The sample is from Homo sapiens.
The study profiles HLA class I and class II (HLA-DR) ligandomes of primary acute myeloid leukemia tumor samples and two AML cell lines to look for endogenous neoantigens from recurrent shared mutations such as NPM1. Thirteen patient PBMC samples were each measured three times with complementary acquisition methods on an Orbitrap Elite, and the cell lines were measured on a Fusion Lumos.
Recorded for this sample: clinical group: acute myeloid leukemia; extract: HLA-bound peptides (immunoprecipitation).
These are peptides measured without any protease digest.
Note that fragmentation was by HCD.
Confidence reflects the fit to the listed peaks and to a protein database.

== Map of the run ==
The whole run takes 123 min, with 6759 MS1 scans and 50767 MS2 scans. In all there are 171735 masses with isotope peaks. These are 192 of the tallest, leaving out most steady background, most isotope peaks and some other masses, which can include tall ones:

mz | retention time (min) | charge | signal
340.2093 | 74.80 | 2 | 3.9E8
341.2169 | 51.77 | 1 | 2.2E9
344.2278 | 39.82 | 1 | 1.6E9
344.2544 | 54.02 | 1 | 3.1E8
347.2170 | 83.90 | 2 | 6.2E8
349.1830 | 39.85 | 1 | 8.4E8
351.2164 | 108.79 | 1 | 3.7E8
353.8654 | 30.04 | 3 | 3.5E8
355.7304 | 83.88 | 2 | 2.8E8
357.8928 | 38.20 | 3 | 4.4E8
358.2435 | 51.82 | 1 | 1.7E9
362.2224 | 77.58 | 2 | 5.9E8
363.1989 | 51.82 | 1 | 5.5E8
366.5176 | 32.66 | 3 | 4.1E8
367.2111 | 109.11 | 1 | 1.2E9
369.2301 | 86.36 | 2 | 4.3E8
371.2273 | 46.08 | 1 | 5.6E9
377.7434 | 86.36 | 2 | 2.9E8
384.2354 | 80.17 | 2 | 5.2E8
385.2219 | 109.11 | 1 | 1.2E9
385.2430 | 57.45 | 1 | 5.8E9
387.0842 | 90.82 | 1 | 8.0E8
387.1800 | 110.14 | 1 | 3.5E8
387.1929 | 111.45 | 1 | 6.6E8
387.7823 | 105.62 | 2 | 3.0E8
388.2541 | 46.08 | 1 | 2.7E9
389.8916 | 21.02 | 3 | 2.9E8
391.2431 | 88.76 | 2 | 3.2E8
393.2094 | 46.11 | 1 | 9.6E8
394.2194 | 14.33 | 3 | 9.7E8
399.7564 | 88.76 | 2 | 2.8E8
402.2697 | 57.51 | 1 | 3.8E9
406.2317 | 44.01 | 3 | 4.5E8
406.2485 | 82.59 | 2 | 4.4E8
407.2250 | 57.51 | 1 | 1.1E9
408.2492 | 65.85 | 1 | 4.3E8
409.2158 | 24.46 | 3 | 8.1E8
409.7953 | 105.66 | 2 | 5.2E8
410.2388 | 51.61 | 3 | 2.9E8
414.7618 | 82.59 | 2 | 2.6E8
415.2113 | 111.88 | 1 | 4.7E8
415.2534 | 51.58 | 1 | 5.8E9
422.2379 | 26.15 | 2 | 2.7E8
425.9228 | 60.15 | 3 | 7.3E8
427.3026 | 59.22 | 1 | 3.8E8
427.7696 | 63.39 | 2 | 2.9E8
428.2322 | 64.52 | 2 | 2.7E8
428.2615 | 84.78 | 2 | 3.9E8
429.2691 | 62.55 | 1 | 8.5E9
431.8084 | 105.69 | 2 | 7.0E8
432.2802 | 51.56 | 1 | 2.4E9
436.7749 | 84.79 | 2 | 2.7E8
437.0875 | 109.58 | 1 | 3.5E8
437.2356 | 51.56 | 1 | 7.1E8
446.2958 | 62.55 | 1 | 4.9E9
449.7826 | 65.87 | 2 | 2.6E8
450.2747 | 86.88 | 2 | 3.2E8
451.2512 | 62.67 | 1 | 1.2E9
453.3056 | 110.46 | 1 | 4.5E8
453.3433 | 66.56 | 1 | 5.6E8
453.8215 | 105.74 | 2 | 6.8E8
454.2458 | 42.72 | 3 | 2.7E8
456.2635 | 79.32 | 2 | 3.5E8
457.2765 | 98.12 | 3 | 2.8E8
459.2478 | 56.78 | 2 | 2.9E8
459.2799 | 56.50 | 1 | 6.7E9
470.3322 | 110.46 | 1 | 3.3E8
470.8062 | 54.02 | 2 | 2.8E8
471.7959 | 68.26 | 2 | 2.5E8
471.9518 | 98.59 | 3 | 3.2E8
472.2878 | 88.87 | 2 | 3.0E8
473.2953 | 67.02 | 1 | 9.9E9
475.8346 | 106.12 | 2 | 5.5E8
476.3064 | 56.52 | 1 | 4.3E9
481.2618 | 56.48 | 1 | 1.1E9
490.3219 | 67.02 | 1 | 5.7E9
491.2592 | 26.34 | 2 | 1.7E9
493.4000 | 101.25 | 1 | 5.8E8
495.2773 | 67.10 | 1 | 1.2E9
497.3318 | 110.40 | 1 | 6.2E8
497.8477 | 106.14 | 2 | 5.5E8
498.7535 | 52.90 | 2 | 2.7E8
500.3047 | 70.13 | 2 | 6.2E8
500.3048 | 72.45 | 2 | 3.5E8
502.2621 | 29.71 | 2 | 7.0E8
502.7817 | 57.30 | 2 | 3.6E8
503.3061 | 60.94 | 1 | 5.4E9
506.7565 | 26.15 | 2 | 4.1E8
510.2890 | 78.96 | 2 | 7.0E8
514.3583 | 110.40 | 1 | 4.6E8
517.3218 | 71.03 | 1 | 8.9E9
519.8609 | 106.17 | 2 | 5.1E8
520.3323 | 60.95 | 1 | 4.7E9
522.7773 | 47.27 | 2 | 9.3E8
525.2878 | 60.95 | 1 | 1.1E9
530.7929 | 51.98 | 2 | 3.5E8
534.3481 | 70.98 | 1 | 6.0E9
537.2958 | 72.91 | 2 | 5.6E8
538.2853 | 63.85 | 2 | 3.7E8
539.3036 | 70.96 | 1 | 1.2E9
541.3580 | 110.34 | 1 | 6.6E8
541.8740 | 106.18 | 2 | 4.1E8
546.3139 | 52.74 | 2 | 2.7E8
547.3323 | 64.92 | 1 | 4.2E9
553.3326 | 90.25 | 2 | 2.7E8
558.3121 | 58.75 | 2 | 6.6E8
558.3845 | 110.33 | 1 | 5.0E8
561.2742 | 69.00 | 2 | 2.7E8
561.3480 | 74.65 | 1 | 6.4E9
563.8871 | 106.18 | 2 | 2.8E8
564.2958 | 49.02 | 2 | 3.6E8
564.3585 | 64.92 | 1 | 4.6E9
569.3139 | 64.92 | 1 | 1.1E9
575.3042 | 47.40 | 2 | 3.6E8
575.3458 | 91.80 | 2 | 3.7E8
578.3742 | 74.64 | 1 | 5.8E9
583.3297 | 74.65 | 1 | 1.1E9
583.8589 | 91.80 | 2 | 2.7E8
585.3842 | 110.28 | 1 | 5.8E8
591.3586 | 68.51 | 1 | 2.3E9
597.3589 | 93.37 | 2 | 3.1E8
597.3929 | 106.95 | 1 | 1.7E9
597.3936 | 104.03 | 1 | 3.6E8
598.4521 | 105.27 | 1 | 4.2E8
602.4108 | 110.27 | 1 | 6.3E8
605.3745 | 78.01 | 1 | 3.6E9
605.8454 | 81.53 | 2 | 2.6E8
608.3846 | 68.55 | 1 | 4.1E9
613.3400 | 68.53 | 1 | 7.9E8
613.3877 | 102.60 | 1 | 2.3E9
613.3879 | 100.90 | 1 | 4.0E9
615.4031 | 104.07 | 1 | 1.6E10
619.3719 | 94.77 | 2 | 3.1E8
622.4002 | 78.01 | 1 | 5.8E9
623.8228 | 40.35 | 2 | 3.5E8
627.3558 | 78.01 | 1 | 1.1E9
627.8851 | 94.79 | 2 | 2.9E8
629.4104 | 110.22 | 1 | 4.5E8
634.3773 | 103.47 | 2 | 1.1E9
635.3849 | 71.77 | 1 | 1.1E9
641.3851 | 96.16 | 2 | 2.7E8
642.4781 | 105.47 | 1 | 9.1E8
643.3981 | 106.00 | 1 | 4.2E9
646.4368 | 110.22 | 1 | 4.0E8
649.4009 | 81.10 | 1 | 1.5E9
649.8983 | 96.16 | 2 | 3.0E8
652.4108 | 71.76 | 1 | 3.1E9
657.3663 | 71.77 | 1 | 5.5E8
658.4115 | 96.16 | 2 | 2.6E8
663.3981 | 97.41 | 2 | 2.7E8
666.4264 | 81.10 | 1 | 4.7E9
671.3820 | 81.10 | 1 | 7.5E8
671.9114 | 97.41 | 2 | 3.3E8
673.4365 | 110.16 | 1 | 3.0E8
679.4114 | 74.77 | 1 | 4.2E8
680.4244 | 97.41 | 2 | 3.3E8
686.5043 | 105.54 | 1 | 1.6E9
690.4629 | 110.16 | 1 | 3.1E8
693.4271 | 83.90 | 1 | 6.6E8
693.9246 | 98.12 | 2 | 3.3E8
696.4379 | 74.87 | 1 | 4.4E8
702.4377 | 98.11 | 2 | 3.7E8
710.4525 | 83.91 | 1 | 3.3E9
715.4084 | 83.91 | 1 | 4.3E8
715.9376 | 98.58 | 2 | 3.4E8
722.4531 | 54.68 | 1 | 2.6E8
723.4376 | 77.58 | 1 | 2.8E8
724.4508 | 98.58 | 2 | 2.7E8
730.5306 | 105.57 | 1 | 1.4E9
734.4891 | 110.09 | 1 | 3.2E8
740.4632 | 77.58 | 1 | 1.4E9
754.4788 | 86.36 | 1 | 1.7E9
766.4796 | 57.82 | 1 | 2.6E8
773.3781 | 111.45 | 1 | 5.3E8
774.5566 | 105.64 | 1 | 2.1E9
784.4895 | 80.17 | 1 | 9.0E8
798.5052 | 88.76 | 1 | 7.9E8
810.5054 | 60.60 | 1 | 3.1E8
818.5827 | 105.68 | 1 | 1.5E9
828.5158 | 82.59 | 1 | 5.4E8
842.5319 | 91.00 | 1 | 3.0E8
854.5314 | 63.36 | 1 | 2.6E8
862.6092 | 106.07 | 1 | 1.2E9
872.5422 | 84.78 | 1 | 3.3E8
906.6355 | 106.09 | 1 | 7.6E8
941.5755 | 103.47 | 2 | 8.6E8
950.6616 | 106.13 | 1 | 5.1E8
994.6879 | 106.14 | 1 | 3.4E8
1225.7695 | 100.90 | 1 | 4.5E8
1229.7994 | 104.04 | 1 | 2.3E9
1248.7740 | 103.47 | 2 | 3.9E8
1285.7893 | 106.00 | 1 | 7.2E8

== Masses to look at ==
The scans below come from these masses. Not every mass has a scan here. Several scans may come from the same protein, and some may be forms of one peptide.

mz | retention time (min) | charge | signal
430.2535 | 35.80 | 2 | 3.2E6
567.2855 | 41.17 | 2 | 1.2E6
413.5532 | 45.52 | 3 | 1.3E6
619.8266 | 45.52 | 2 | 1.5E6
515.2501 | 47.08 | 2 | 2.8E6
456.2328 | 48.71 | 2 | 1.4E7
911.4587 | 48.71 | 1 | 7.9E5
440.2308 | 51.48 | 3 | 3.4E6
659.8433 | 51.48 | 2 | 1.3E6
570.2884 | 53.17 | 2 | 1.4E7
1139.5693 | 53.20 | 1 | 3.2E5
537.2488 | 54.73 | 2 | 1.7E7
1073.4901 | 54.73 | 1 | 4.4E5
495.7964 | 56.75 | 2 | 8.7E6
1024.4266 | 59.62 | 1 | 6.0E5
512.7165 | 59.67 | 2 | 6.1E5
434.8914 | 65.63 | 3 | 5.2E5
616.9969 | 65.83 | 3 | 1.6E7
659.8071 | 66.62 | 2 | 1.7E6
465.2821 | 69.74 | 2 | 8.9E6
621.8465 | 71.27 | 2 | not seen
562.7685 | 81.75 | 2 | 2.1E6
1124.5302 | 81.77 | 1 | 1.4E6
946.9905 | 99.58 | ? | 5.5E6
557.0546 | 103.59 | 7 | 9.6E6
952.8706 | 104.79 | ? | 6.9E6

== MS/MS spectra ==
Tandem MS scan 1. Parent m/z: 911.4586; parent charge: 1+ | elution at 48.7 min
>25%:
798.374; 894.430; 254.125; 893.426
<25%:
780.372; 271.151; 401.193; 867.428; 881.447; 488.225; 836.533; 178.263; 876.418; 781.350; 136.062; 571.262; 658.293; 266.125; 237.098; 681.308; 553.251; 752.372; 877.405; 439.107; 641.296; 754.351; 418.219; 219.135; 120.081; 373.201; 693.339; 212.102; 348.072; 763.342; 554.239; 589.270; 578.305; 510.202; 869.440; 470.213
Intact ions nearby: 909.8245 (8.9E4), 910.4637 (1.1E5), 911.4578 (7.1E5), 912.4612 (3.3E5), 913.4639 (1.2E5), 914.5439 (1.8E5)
Sequences that fit:
#1 NRFSTSSL [near certain, 99%]
Peaks accounted for: p-NH3+ 894.430 | b7+ 780.372 | b2+ 271.151 | b4-NH3+ 488.225 | a7+ 752.372 | b3+ 418.219 | y2+ 219.135 | immonium F 120.081 | b6+ 693.339 | b7-NH3+ 763.342 | b5-NH3+ 589.270

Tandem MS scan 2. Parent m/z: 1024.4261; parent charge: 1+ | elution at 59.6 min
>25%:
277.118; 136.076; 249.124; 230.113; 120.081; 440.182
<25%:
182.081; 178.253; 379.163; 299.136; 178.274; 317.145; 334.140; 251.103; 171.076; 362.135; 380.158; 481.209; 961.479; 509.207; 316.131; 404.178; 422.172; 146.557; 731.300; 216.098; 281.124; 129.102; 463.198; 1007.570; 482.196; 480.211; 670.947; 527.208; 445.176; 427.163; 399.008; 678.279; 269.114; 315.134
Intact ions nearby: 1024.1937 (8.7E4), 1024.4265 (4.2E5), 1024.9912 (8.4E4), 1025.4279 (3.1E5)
Sequences that fit:
#1 FEYSTQSY [near certain, 99%]
Peaks accounted for: b2+ 277.118 | immonium Y 136.076 | a2+ 249.124 | internal TQ 230.113 | immonium F 120.081 | b3+ 440.182 | y1+ 182.081 | y3-H2O+ 379.163 | internal STQ-H2O 299.136 | internal STQ 317.145 | y2-H2O+ 251.103 | b4-H2O+ 509.207 | internal STQS 404.178 | internal QS 216.098 | y4-H2O+ 480.211 | y2+ 269.114

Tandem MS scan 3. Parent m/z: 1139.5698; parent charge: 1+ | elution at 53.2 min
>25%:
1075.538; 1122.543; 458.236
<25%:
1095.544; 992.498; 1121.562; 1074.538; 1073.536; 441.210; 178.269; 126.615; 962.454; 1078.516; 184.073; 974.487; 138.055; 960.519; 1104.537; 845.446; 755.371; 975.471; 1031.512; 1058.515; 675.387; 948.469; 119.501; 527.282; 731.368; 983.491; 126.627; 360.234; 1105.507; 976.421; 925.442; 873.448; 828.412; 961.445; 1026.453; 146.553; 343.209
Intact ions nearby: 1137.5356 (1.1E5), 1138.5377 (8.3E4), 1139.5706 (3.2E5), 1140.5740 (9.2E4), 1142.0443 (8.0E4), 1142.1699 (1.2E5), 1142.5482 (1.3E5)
Sequences that fit:
#1 RSVDVTNTTF [very likely, 90%]
Peaks accounted for: p-NH3+ 1122.543 | b4+ 458.236 | p-H2O+ 1121.562 | b9+ 974.487 | a8+ 845.446 | b7-NH3+ 755.371 | b8+ 873.448 | b3+ 343.209

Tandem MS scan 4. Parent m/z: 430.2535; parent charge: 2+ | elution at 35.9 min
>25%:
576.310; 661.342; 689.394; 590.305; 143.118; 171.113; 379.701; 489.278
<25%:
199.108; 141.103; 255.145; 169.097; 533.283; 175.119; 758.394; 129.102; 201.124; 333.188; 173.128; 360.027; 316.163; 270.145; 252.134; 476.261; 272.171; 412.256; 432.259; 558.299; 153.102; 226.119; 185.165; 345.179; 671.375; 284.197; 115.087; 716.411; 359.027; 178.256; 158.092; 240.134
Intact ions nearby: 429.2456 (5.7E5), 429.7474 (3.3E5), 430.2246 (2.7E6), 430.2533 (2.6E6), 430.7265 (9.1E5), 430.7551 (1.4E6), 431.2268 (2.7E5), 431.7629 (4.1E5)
Sequences that fit:
#1 AVISGVGTR [near certain, 99%]
Peaks accounted for: y6+ 576.310 | y7+ 689.394 | a2+ 143.118 | b2+ 171.113 | y5+ 489.278 | y1+ 175.119 | internal IS 201.124 | y3+ 333.188 | internal IS-CO 173.128 | y3-NH3+ 316.163 | y4+ 432.259 | y6-H2O+ 558.299 | b2-H2O+ 153.102 | b3+ 284.197 | y1-NH3+ 158.092
Another precursor seems to contribute: TPAGGGFPR (2+, m/z 430.22): b2+ 199.108 | b3+ 270.145 | y2+ 272.171 | y4+ 476.261 | y5+ 533.283 | y6+ 590.305 | y7+ 661.342 | y8+ 758.394

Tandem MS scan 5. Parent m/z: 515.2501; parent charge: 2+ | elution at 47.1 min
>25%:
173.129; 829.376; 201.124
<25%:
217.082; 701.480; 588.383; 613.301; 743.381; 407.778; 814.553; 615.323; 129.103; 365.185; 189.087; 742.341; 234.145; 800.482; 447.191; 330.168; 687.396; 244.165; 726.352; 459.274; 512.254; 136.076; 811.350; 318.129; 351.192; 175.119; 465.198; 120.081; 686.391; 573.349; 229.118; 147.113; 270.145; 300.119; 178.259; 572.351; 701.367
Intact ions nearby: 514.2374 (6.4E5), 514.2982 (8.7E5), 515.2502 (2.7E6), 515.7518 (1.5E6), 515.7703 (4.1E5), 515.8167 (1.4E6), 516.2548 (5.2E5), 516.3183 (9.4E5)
Sequences that fit:
#1 TVSETFMSK [near certain, 99%]
Peaks accounted for: a2+ 173.129 | y7+ 829.376 | b2+ 201.124 | internal SE 217.082 | y5+ 613.301 | y1-H2O+ 129.103 | y3+ 365.185 | internal SE-CO 189.087 | y6+ 742.341 | y2+ 234.145 | y4+ 512.254 | internal SET 318.129 | internal SETF 465.198 | immonium F 120.081 | y1+ 147.113 | b3-H2O+ 270.145 | internal SET-H2O 300.119

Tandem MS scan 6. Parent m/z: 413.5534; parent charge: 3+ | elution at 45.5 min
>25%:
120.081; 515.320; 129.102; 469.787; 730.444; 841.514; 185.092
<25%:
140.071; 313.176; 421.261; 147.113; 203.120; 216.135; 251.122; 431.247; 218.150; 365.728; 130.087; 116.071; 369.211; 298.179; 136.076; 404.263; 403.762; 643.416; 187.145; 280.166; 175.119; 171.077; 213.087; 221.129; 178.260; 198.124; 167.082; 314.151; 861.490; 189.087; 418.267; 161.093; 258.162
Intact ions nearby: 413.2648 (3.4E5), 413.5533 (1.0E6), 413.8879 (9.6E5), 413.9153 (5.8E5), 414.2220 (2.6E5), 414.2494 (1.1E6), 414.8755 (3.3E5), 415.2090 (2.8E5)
Sequences that fit:
#1 ETFMSKPSIAK [near certain, 99%]
Peaks accounted for: immonium F 120.081 | y5+ 515.320 | y1-H2O+ 129.102 | y7+ 730.444 | internal PS 185.092 | y1+ 147.113 | internal SK 216.135 | y8++ 431.247 | y2+ 218.150 | y7++ 365.728 | y1-NH3+ 130.087 | internal PSIA 369.211 | internal PSI 298.179 | y6+ 643.416 | internal PSI-H2O 280.166 | b2-H2O+ 213.087 | internal SK-H2O 198.124 | internal PS-H2O 167.082 | y8+ 861.490 | y4+ 418.267 | y5++ 258.162

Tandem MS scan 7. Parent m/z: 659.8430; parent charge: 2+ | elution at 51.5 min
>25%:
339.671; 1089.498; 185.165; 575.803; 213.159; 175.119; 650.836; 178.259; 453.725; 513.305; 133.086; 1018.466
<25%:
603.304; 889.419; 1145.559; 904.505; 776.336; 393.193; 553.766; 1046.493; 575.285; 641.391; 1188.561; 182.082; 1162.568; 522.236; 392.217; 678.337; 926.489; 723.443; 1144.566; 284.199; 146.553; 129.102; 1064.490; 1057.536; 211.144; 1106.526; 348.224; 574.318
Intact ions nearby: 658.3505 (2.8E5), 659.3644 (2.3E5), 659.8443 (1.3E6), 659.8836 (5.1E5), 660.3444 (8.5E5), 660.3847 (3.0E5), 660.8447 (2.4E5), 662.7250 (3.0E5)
Sequences that fit:
#1 IVAELDREMSR [near certain, 99%]
Peaks accounted for: y5++ 339.671 | y9-NH3+ 1089.498 | a2+ 185.165 | b2+ 213.159 | y1+ 175.119 | p-H2O++ 650.836 | y7++ 453.725 | y8-NH3+ 1018.466 | y10++ 603.304 | y7-NH3+ 889.419 | y6-NH3+ 776.336 | y3+ 393.193 | y9++ 553.766 | y10-NH3+ 1188.561 | y4+ 522.236 | y5+ 678.337 | b8+ 926.489 | b10+ 1144.566 | b3+ 284.199 | b9+ 1057.536 | y9+ 1106.526

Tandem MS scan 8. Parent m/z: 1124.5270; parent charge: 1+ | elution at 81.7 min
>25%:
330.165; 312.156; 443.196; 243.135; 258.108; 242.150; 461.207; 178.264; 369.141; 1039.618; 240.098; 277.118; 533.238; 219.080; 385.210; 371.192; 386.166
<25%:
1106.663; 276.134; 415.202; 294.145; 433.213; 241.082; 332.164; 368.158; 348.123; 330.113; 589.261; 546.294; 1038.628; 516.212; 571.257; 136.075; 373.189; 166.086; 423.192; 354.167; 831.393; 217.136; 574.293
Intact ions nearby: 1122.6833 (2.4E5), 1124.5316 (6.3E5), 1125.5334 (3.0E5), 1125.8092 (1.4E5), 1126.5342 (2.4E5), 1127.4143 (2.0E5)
Sequences that fit:
#1 LESMIQEQF [near certain, 99%]
Peaks accounted for: b3+ 330.165 | b4-H2O+ 443.196 | b2+ 243.135 | b4+ 461.207 | y4-H2O+ 533.238 | internal IQE 371.192 | internal QEQ 386.166 | y2-H2O+ 276.134 | y2+ 294.145 | a4+ 433.213 | internal SMI 332.164 | internal QEQ-H2O 368.158 | internal ESM 348.123 | internal ESM-H2O 330.113 | a5+ 546.294 | internal MIQ 373.189 | y1+ 166.086 | y3+ 423.192 | b7+ 831.393 | b5+ 574.293

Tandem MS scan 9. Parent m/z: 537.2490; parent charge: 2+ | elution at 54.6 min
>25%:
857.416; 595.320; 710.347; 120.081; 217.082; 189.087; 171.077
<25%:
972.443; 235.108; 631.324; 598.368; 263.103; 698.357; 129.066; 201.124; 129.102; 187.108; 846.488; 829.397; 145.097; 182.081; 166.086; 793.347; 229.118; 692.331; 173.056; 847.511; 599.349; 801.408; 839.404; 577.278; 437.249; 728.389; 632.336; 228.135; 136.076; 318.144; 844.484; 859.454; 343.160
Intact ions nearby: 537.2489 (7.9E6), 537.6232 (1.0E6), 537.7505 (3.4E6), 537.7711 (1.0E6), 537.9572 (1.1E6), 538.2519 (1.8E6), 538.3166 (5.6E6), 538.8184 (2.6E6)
Sequences that fit:
#1 TDFDGTRVY [near certain, 99%]
Peaks accounted for: y7+ 857.416 | y5+ 595.320 | y6+ 710.347 | immonium F 120.081 | b2+ 217.082 | a2+ 189.087 | y8+ 972.443 | internal DF-CO 235.108 | internal DF 263.103 | y1+ 182.081 | b7+ 793.347 | y6-H2O+ 692.331 | internal DG 173.056 | y7-H2O+ 839.404 | y3+ 437.249 | immonium Y 136.076

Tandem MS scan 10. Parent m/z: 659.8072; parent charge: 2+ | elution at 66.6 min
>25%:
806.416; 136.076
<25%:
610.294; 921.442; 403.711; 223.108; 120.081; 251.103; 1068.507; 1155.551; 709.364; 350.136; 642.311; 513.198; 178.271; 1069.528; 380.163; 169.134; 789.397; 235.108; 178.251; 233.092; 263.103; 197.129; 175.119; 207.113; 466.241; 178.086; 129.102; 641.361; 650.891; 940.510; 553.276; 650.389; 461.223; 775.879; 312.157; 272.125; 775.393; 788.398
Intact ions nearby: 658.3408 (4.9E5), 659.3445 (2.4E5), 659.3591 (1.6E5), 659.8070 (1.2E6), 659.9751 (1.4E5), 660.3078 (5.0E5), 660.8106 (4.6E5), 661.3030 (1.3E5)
Sequences that fit:
#1 YSFDPVGSYQR [near certain, 99%]
Peaks accounted for: y7+ 806.416 | immonium Y 136.076 | y5+ 610.294 | y8+ 921.442 | y7++ 403.711 | a2+ 223.108 | immonium F 120.081 | b2+ 251.103 | y9+ 1068.507 | y10+ 1155.551 | y6+ 709.364 | internal SFD 350.136 | b4+ 513.198 | b3-H2O+ 380.163 | internal PV-CO 169.134 | internal SF 235.108 | b2-H2O+ 233.092 | internal FD 263.103 | internal PV 197.129 | y1+ 175.119 | internal SF-CO 207.113 | y3+ 466.241 | y4+ 553.276 | y8++ 461.223 | internal DPV 312.157 | y7-H2O+ 788.398

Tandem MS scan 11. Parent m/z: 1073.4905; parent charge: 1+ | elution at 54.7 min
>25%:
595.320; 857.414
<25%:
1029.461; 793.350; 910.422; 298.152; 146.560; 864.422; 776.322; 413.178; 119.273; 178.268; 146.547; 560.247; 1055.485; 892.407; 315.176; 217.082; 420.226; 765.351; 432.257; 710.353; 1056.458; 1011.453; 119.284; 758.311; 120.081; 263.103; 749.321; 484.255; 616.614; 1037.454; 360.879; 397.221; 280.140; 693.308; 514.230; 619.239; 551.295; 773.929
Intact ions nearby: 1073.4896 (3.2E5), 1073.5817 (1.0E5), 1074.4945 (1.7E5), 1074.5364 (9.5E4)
Same neutral mass as scan 9, in a different charge state and at about the same time. The peaks in common include that scan's b2+, b7+, y5+, y6+ and y7+.
Sequences that fit:
#1 TDFDGTRVY [near certain, 99%]
Peaks accounted for: y5+ 595.320 | y7+ 857.414 | b7+ 793.350 | a8+ 864.422 | b7-NH3+ 776.322 | p-H2O+ 1055.485 | b8+ 892.407 | internal GTR 315.176 | b2+ 217.082 | a7+ 765.351 | y6+ 710.353 | p-NH3+ 1056.458 | immonium F 120.081 | internal DF 263.103 | b6-H2O+ 619.239

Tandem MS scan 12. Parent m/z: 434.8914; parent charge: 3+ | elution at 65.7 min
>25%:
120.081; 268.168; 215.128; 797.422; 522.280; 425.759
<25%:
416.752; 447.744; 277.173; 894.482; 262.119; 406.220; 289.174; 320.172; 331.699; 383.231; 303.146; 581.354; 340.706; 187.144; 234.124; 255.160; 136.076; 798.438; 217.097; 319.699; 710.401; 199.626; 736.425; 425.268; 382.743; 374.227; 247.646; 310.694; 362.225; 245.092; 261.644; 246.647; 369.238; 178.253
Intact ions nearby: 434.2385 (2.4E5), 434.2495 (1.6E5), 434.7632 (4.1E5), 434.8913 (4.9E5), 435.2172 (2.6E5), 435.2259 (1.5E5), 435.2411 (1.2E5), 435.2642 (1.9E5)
Sequences that fit:
#1 FNFPSEGHLVR [near certain, 99%]
Peaks accounted for: immonium F 120.081 | y7+ 797.422 | y8++ 447.744 | y8+ 894.482 | b2+ 262.119 | y5+ 581.354 | a2+ 234.124 | y6+ 710.401 | b2-NH3+ 245.092

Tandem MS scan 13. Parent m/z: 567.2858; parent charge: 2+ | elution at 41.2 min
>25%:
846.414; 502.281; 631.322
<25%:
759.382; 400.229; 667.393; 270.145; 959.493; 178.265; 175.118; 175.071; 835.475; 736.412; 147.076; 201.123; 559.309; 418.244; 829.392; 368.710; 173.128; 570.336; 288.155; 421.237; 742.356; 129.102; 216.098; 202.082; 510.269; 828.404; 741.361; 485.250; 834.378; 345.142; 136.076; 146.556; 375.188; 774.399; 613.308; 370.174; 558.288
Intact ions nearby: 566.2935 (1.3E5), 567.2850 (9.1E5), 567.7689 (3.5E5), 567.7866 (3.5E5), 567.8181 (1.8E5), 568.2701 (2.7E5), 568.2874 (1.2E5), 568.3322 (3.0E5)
Sequences that fit:
#1 SSISQEPVMR [near certain, 99%]
Peaks accounted for: y7+ 846.414 | y4+ 502.281 | y5+ 631.322 | y6+ 759.382 | b3-H2O+ 270.145 | y8+ 959.493 | y1+ 175.118 | b2+ 175.071 | a2+ 147.076 | internal SI 201.123 | y7-NH3+ 829.392 | internal SI-CO 173.128 | b3+ 288.155 | y6-NH3+ 742.356 | internal SQ 216.098 | b8+ 828.404 | y6-H2O+ 741.361 | y4-NH3+ 485.250 | internal SQE 345.142 | b4+ 375.188 | y5-H2O+ 613.308

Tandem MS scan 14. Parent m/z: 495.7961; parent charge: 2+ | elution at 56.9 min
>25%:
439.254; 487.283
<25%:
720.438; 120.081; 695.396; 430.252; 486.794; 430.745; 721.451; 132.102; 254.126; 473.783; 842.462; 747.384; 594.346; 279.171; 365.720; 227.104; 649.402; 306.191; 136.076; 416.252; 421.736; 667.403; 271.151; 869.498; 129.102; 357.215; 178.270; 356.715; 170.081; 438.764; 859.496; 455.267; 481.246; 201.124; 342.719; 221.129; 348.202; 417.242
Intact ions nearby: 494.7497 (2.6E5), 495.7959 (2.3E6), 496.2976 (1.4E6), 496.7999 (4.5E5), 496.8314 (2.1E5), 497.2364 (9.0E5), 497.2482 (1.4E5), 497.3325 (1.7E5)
Sequences that fit:
#1 NRALRTFL [near certain, 99%]
Peaks accounted for: p-NH3++ 487.283 | y6+ 720.438 | immonium F 120.081 | b6-NH3+ 695.396 | b7++ 430.252 | p-H2O++ 486.794 | y1+ 132.102 | b2-NH3+ 254.126 | b7-NH3+ 842.462 | b5-NH3+ 594.346 | y2+ 279.171 | y5+ 649.402 | b5++ 306.191 | b7-NH3++ 421.736 | b2+ 271.151 | b6++ 356.715 | b7+ 859.496 | b4+ 455.267 | b6-NH3++ 348.202

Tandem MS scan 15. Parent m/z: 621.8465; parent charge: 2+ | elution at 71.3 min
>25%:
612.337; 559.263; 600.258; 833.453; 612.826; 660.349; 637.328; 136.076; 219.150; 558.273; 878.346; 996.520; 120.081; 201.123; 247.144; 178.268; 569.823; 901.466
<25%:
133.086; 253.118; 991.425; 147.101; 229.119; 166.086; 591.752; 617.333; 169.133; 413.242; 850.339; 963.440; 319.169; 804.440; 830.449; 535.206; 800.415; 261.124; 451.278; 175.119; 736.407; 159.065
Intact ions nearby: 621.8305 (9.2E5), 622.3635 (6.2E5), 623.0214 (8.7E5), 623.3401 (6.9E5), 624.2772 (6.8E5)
Sequences that fit:
#1 DIIAAVPPQYR [very likely, 90%]
Peaks accounted for: y5+ 660.349 | immonium Y 136.076 | a2+ 201.123 | b2+ 229.119 | b4+ 413.242 | y7+ 830.449 | y1+ 175.119

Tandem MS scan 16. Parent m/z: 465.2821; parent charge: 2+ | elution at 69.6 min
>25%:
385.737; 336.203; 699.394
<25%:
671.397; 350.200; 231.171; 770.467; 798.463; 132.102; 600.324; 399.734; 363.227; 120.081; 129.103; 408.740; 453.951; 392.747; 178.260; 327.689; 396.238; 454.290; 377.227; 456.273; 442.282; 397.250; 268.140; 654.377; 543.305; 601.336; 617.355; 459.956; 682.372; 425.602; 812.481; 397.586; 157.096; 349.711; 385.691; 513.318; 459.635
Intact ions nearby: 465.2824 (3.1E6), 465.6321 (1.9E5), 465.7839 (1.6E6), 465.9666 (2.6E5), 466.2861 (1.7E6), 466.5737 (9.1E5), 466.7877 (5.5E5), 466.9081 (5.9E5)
Sequences that fit:
#1 (-17.03)-QRKFGVVL [near certain, 99%]
Peaks accounted for: b6+ 699.394 | a6+ 671.397 | b6++ 350.200 | y2+ 231.171 | a7+ 770.467 | b7+ 798.463 | y1+ 132.102 | b5+ 600.324 | b7++ 399.734 | immonium F 120.081 | b3+ 396.238 | p-H2O++ 456.273 | b2+ 268.140 | b4+ 543.305 | b6-NH3+ 682.372

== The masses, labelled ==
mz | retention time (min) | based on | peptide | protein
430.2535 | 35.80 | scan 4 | AVISGVGTR | ELP3
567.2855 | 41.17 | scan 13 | SSISQEPVMR | DNAAF9
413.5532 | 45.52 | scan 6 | ETFMSKPSIAK | SRGAP2 (or a close relative)
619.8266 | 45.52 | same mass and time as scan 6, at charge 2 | ETFMSKPSIAK | SRGAP2 (or a close relative)
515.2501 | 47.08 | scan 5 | TVSETFMSK | SRGAP2 (or a close relative)
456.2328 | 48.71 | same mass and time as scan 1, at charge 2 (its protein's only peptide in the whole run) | NRFSTSSL | GTF3C5 (rests on one peptide)
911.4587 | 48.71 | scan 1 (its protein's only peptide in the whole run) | NRFSTSSL | GTF3C5 (rests on one peptide)
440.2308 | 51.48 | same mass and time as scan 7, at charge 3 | IVAELDREMSR | COPE
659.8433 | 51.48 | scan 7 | IVAELDREMSR | COPE
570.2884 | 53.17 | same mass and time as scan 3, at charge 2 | RSVDVTNTTF | COPE
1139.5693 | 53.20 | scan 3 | RSVDVTNTTF | COPE
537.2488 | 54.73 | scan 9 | TDFDGTRVY | PIM1 (or a close relative)
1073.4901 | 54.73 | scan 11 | TDFDGTRVY | PIM1 (or a close relative)
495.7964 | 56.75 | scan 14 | NRALRTFL | SRGAP2 (or a close relative)
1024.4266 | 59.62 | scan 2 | FEYSTQSY | ELP3
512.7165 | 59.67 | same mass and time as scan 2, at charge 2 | FEYSTQSY | ELP3
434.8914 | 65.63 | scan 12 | FNFPSEGHLVR | DNAAF9
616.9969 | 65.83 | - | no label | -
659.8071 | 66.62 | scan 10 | YSFDPVGSYQR | PSMB1
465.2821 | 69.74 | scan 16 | (-17.03)-QRKFGVVL | COPE
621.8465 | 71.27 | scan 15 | DIIAAVPPQYR | ELP3
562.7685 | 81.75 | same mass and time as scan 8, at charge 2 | LESMIQEQF | ADD1
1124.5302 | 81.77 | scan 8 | LESMIQEQF | ADD1
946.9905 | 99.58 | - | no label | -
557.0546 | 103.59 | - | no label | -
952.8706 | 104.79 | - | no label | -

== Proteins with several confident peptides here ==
- Scans 2, 4 and 15: 3 peptides of Elongator complex protein 3 (ELP3, Q9H9T3). These scans cover residues 59-69, 120-127 and 519-527 of its 547 residues.
- Scans 3, 7 and 16: 3 peptides of Coatomer subunit epsilon (COPE, O14579). These scans cover residues 63-70 and 100-119 of its 308 residues.
- Scans 5, 6 and 14: 3 peptides of SLIT-ROBO Rho GTPase-activating protein 2 (SRGAP2, O75044). These scans cover residues 289-296 and 425-438 of its 1071 residues. Each could also come from a close relative.
- Scans 12 and 13: 2 peptides of Dynein axonemal assembly factor 9 (DNAAF9, Q5TEA3). These scans cover residues 305-315 and 715-724 of its 1177 residues.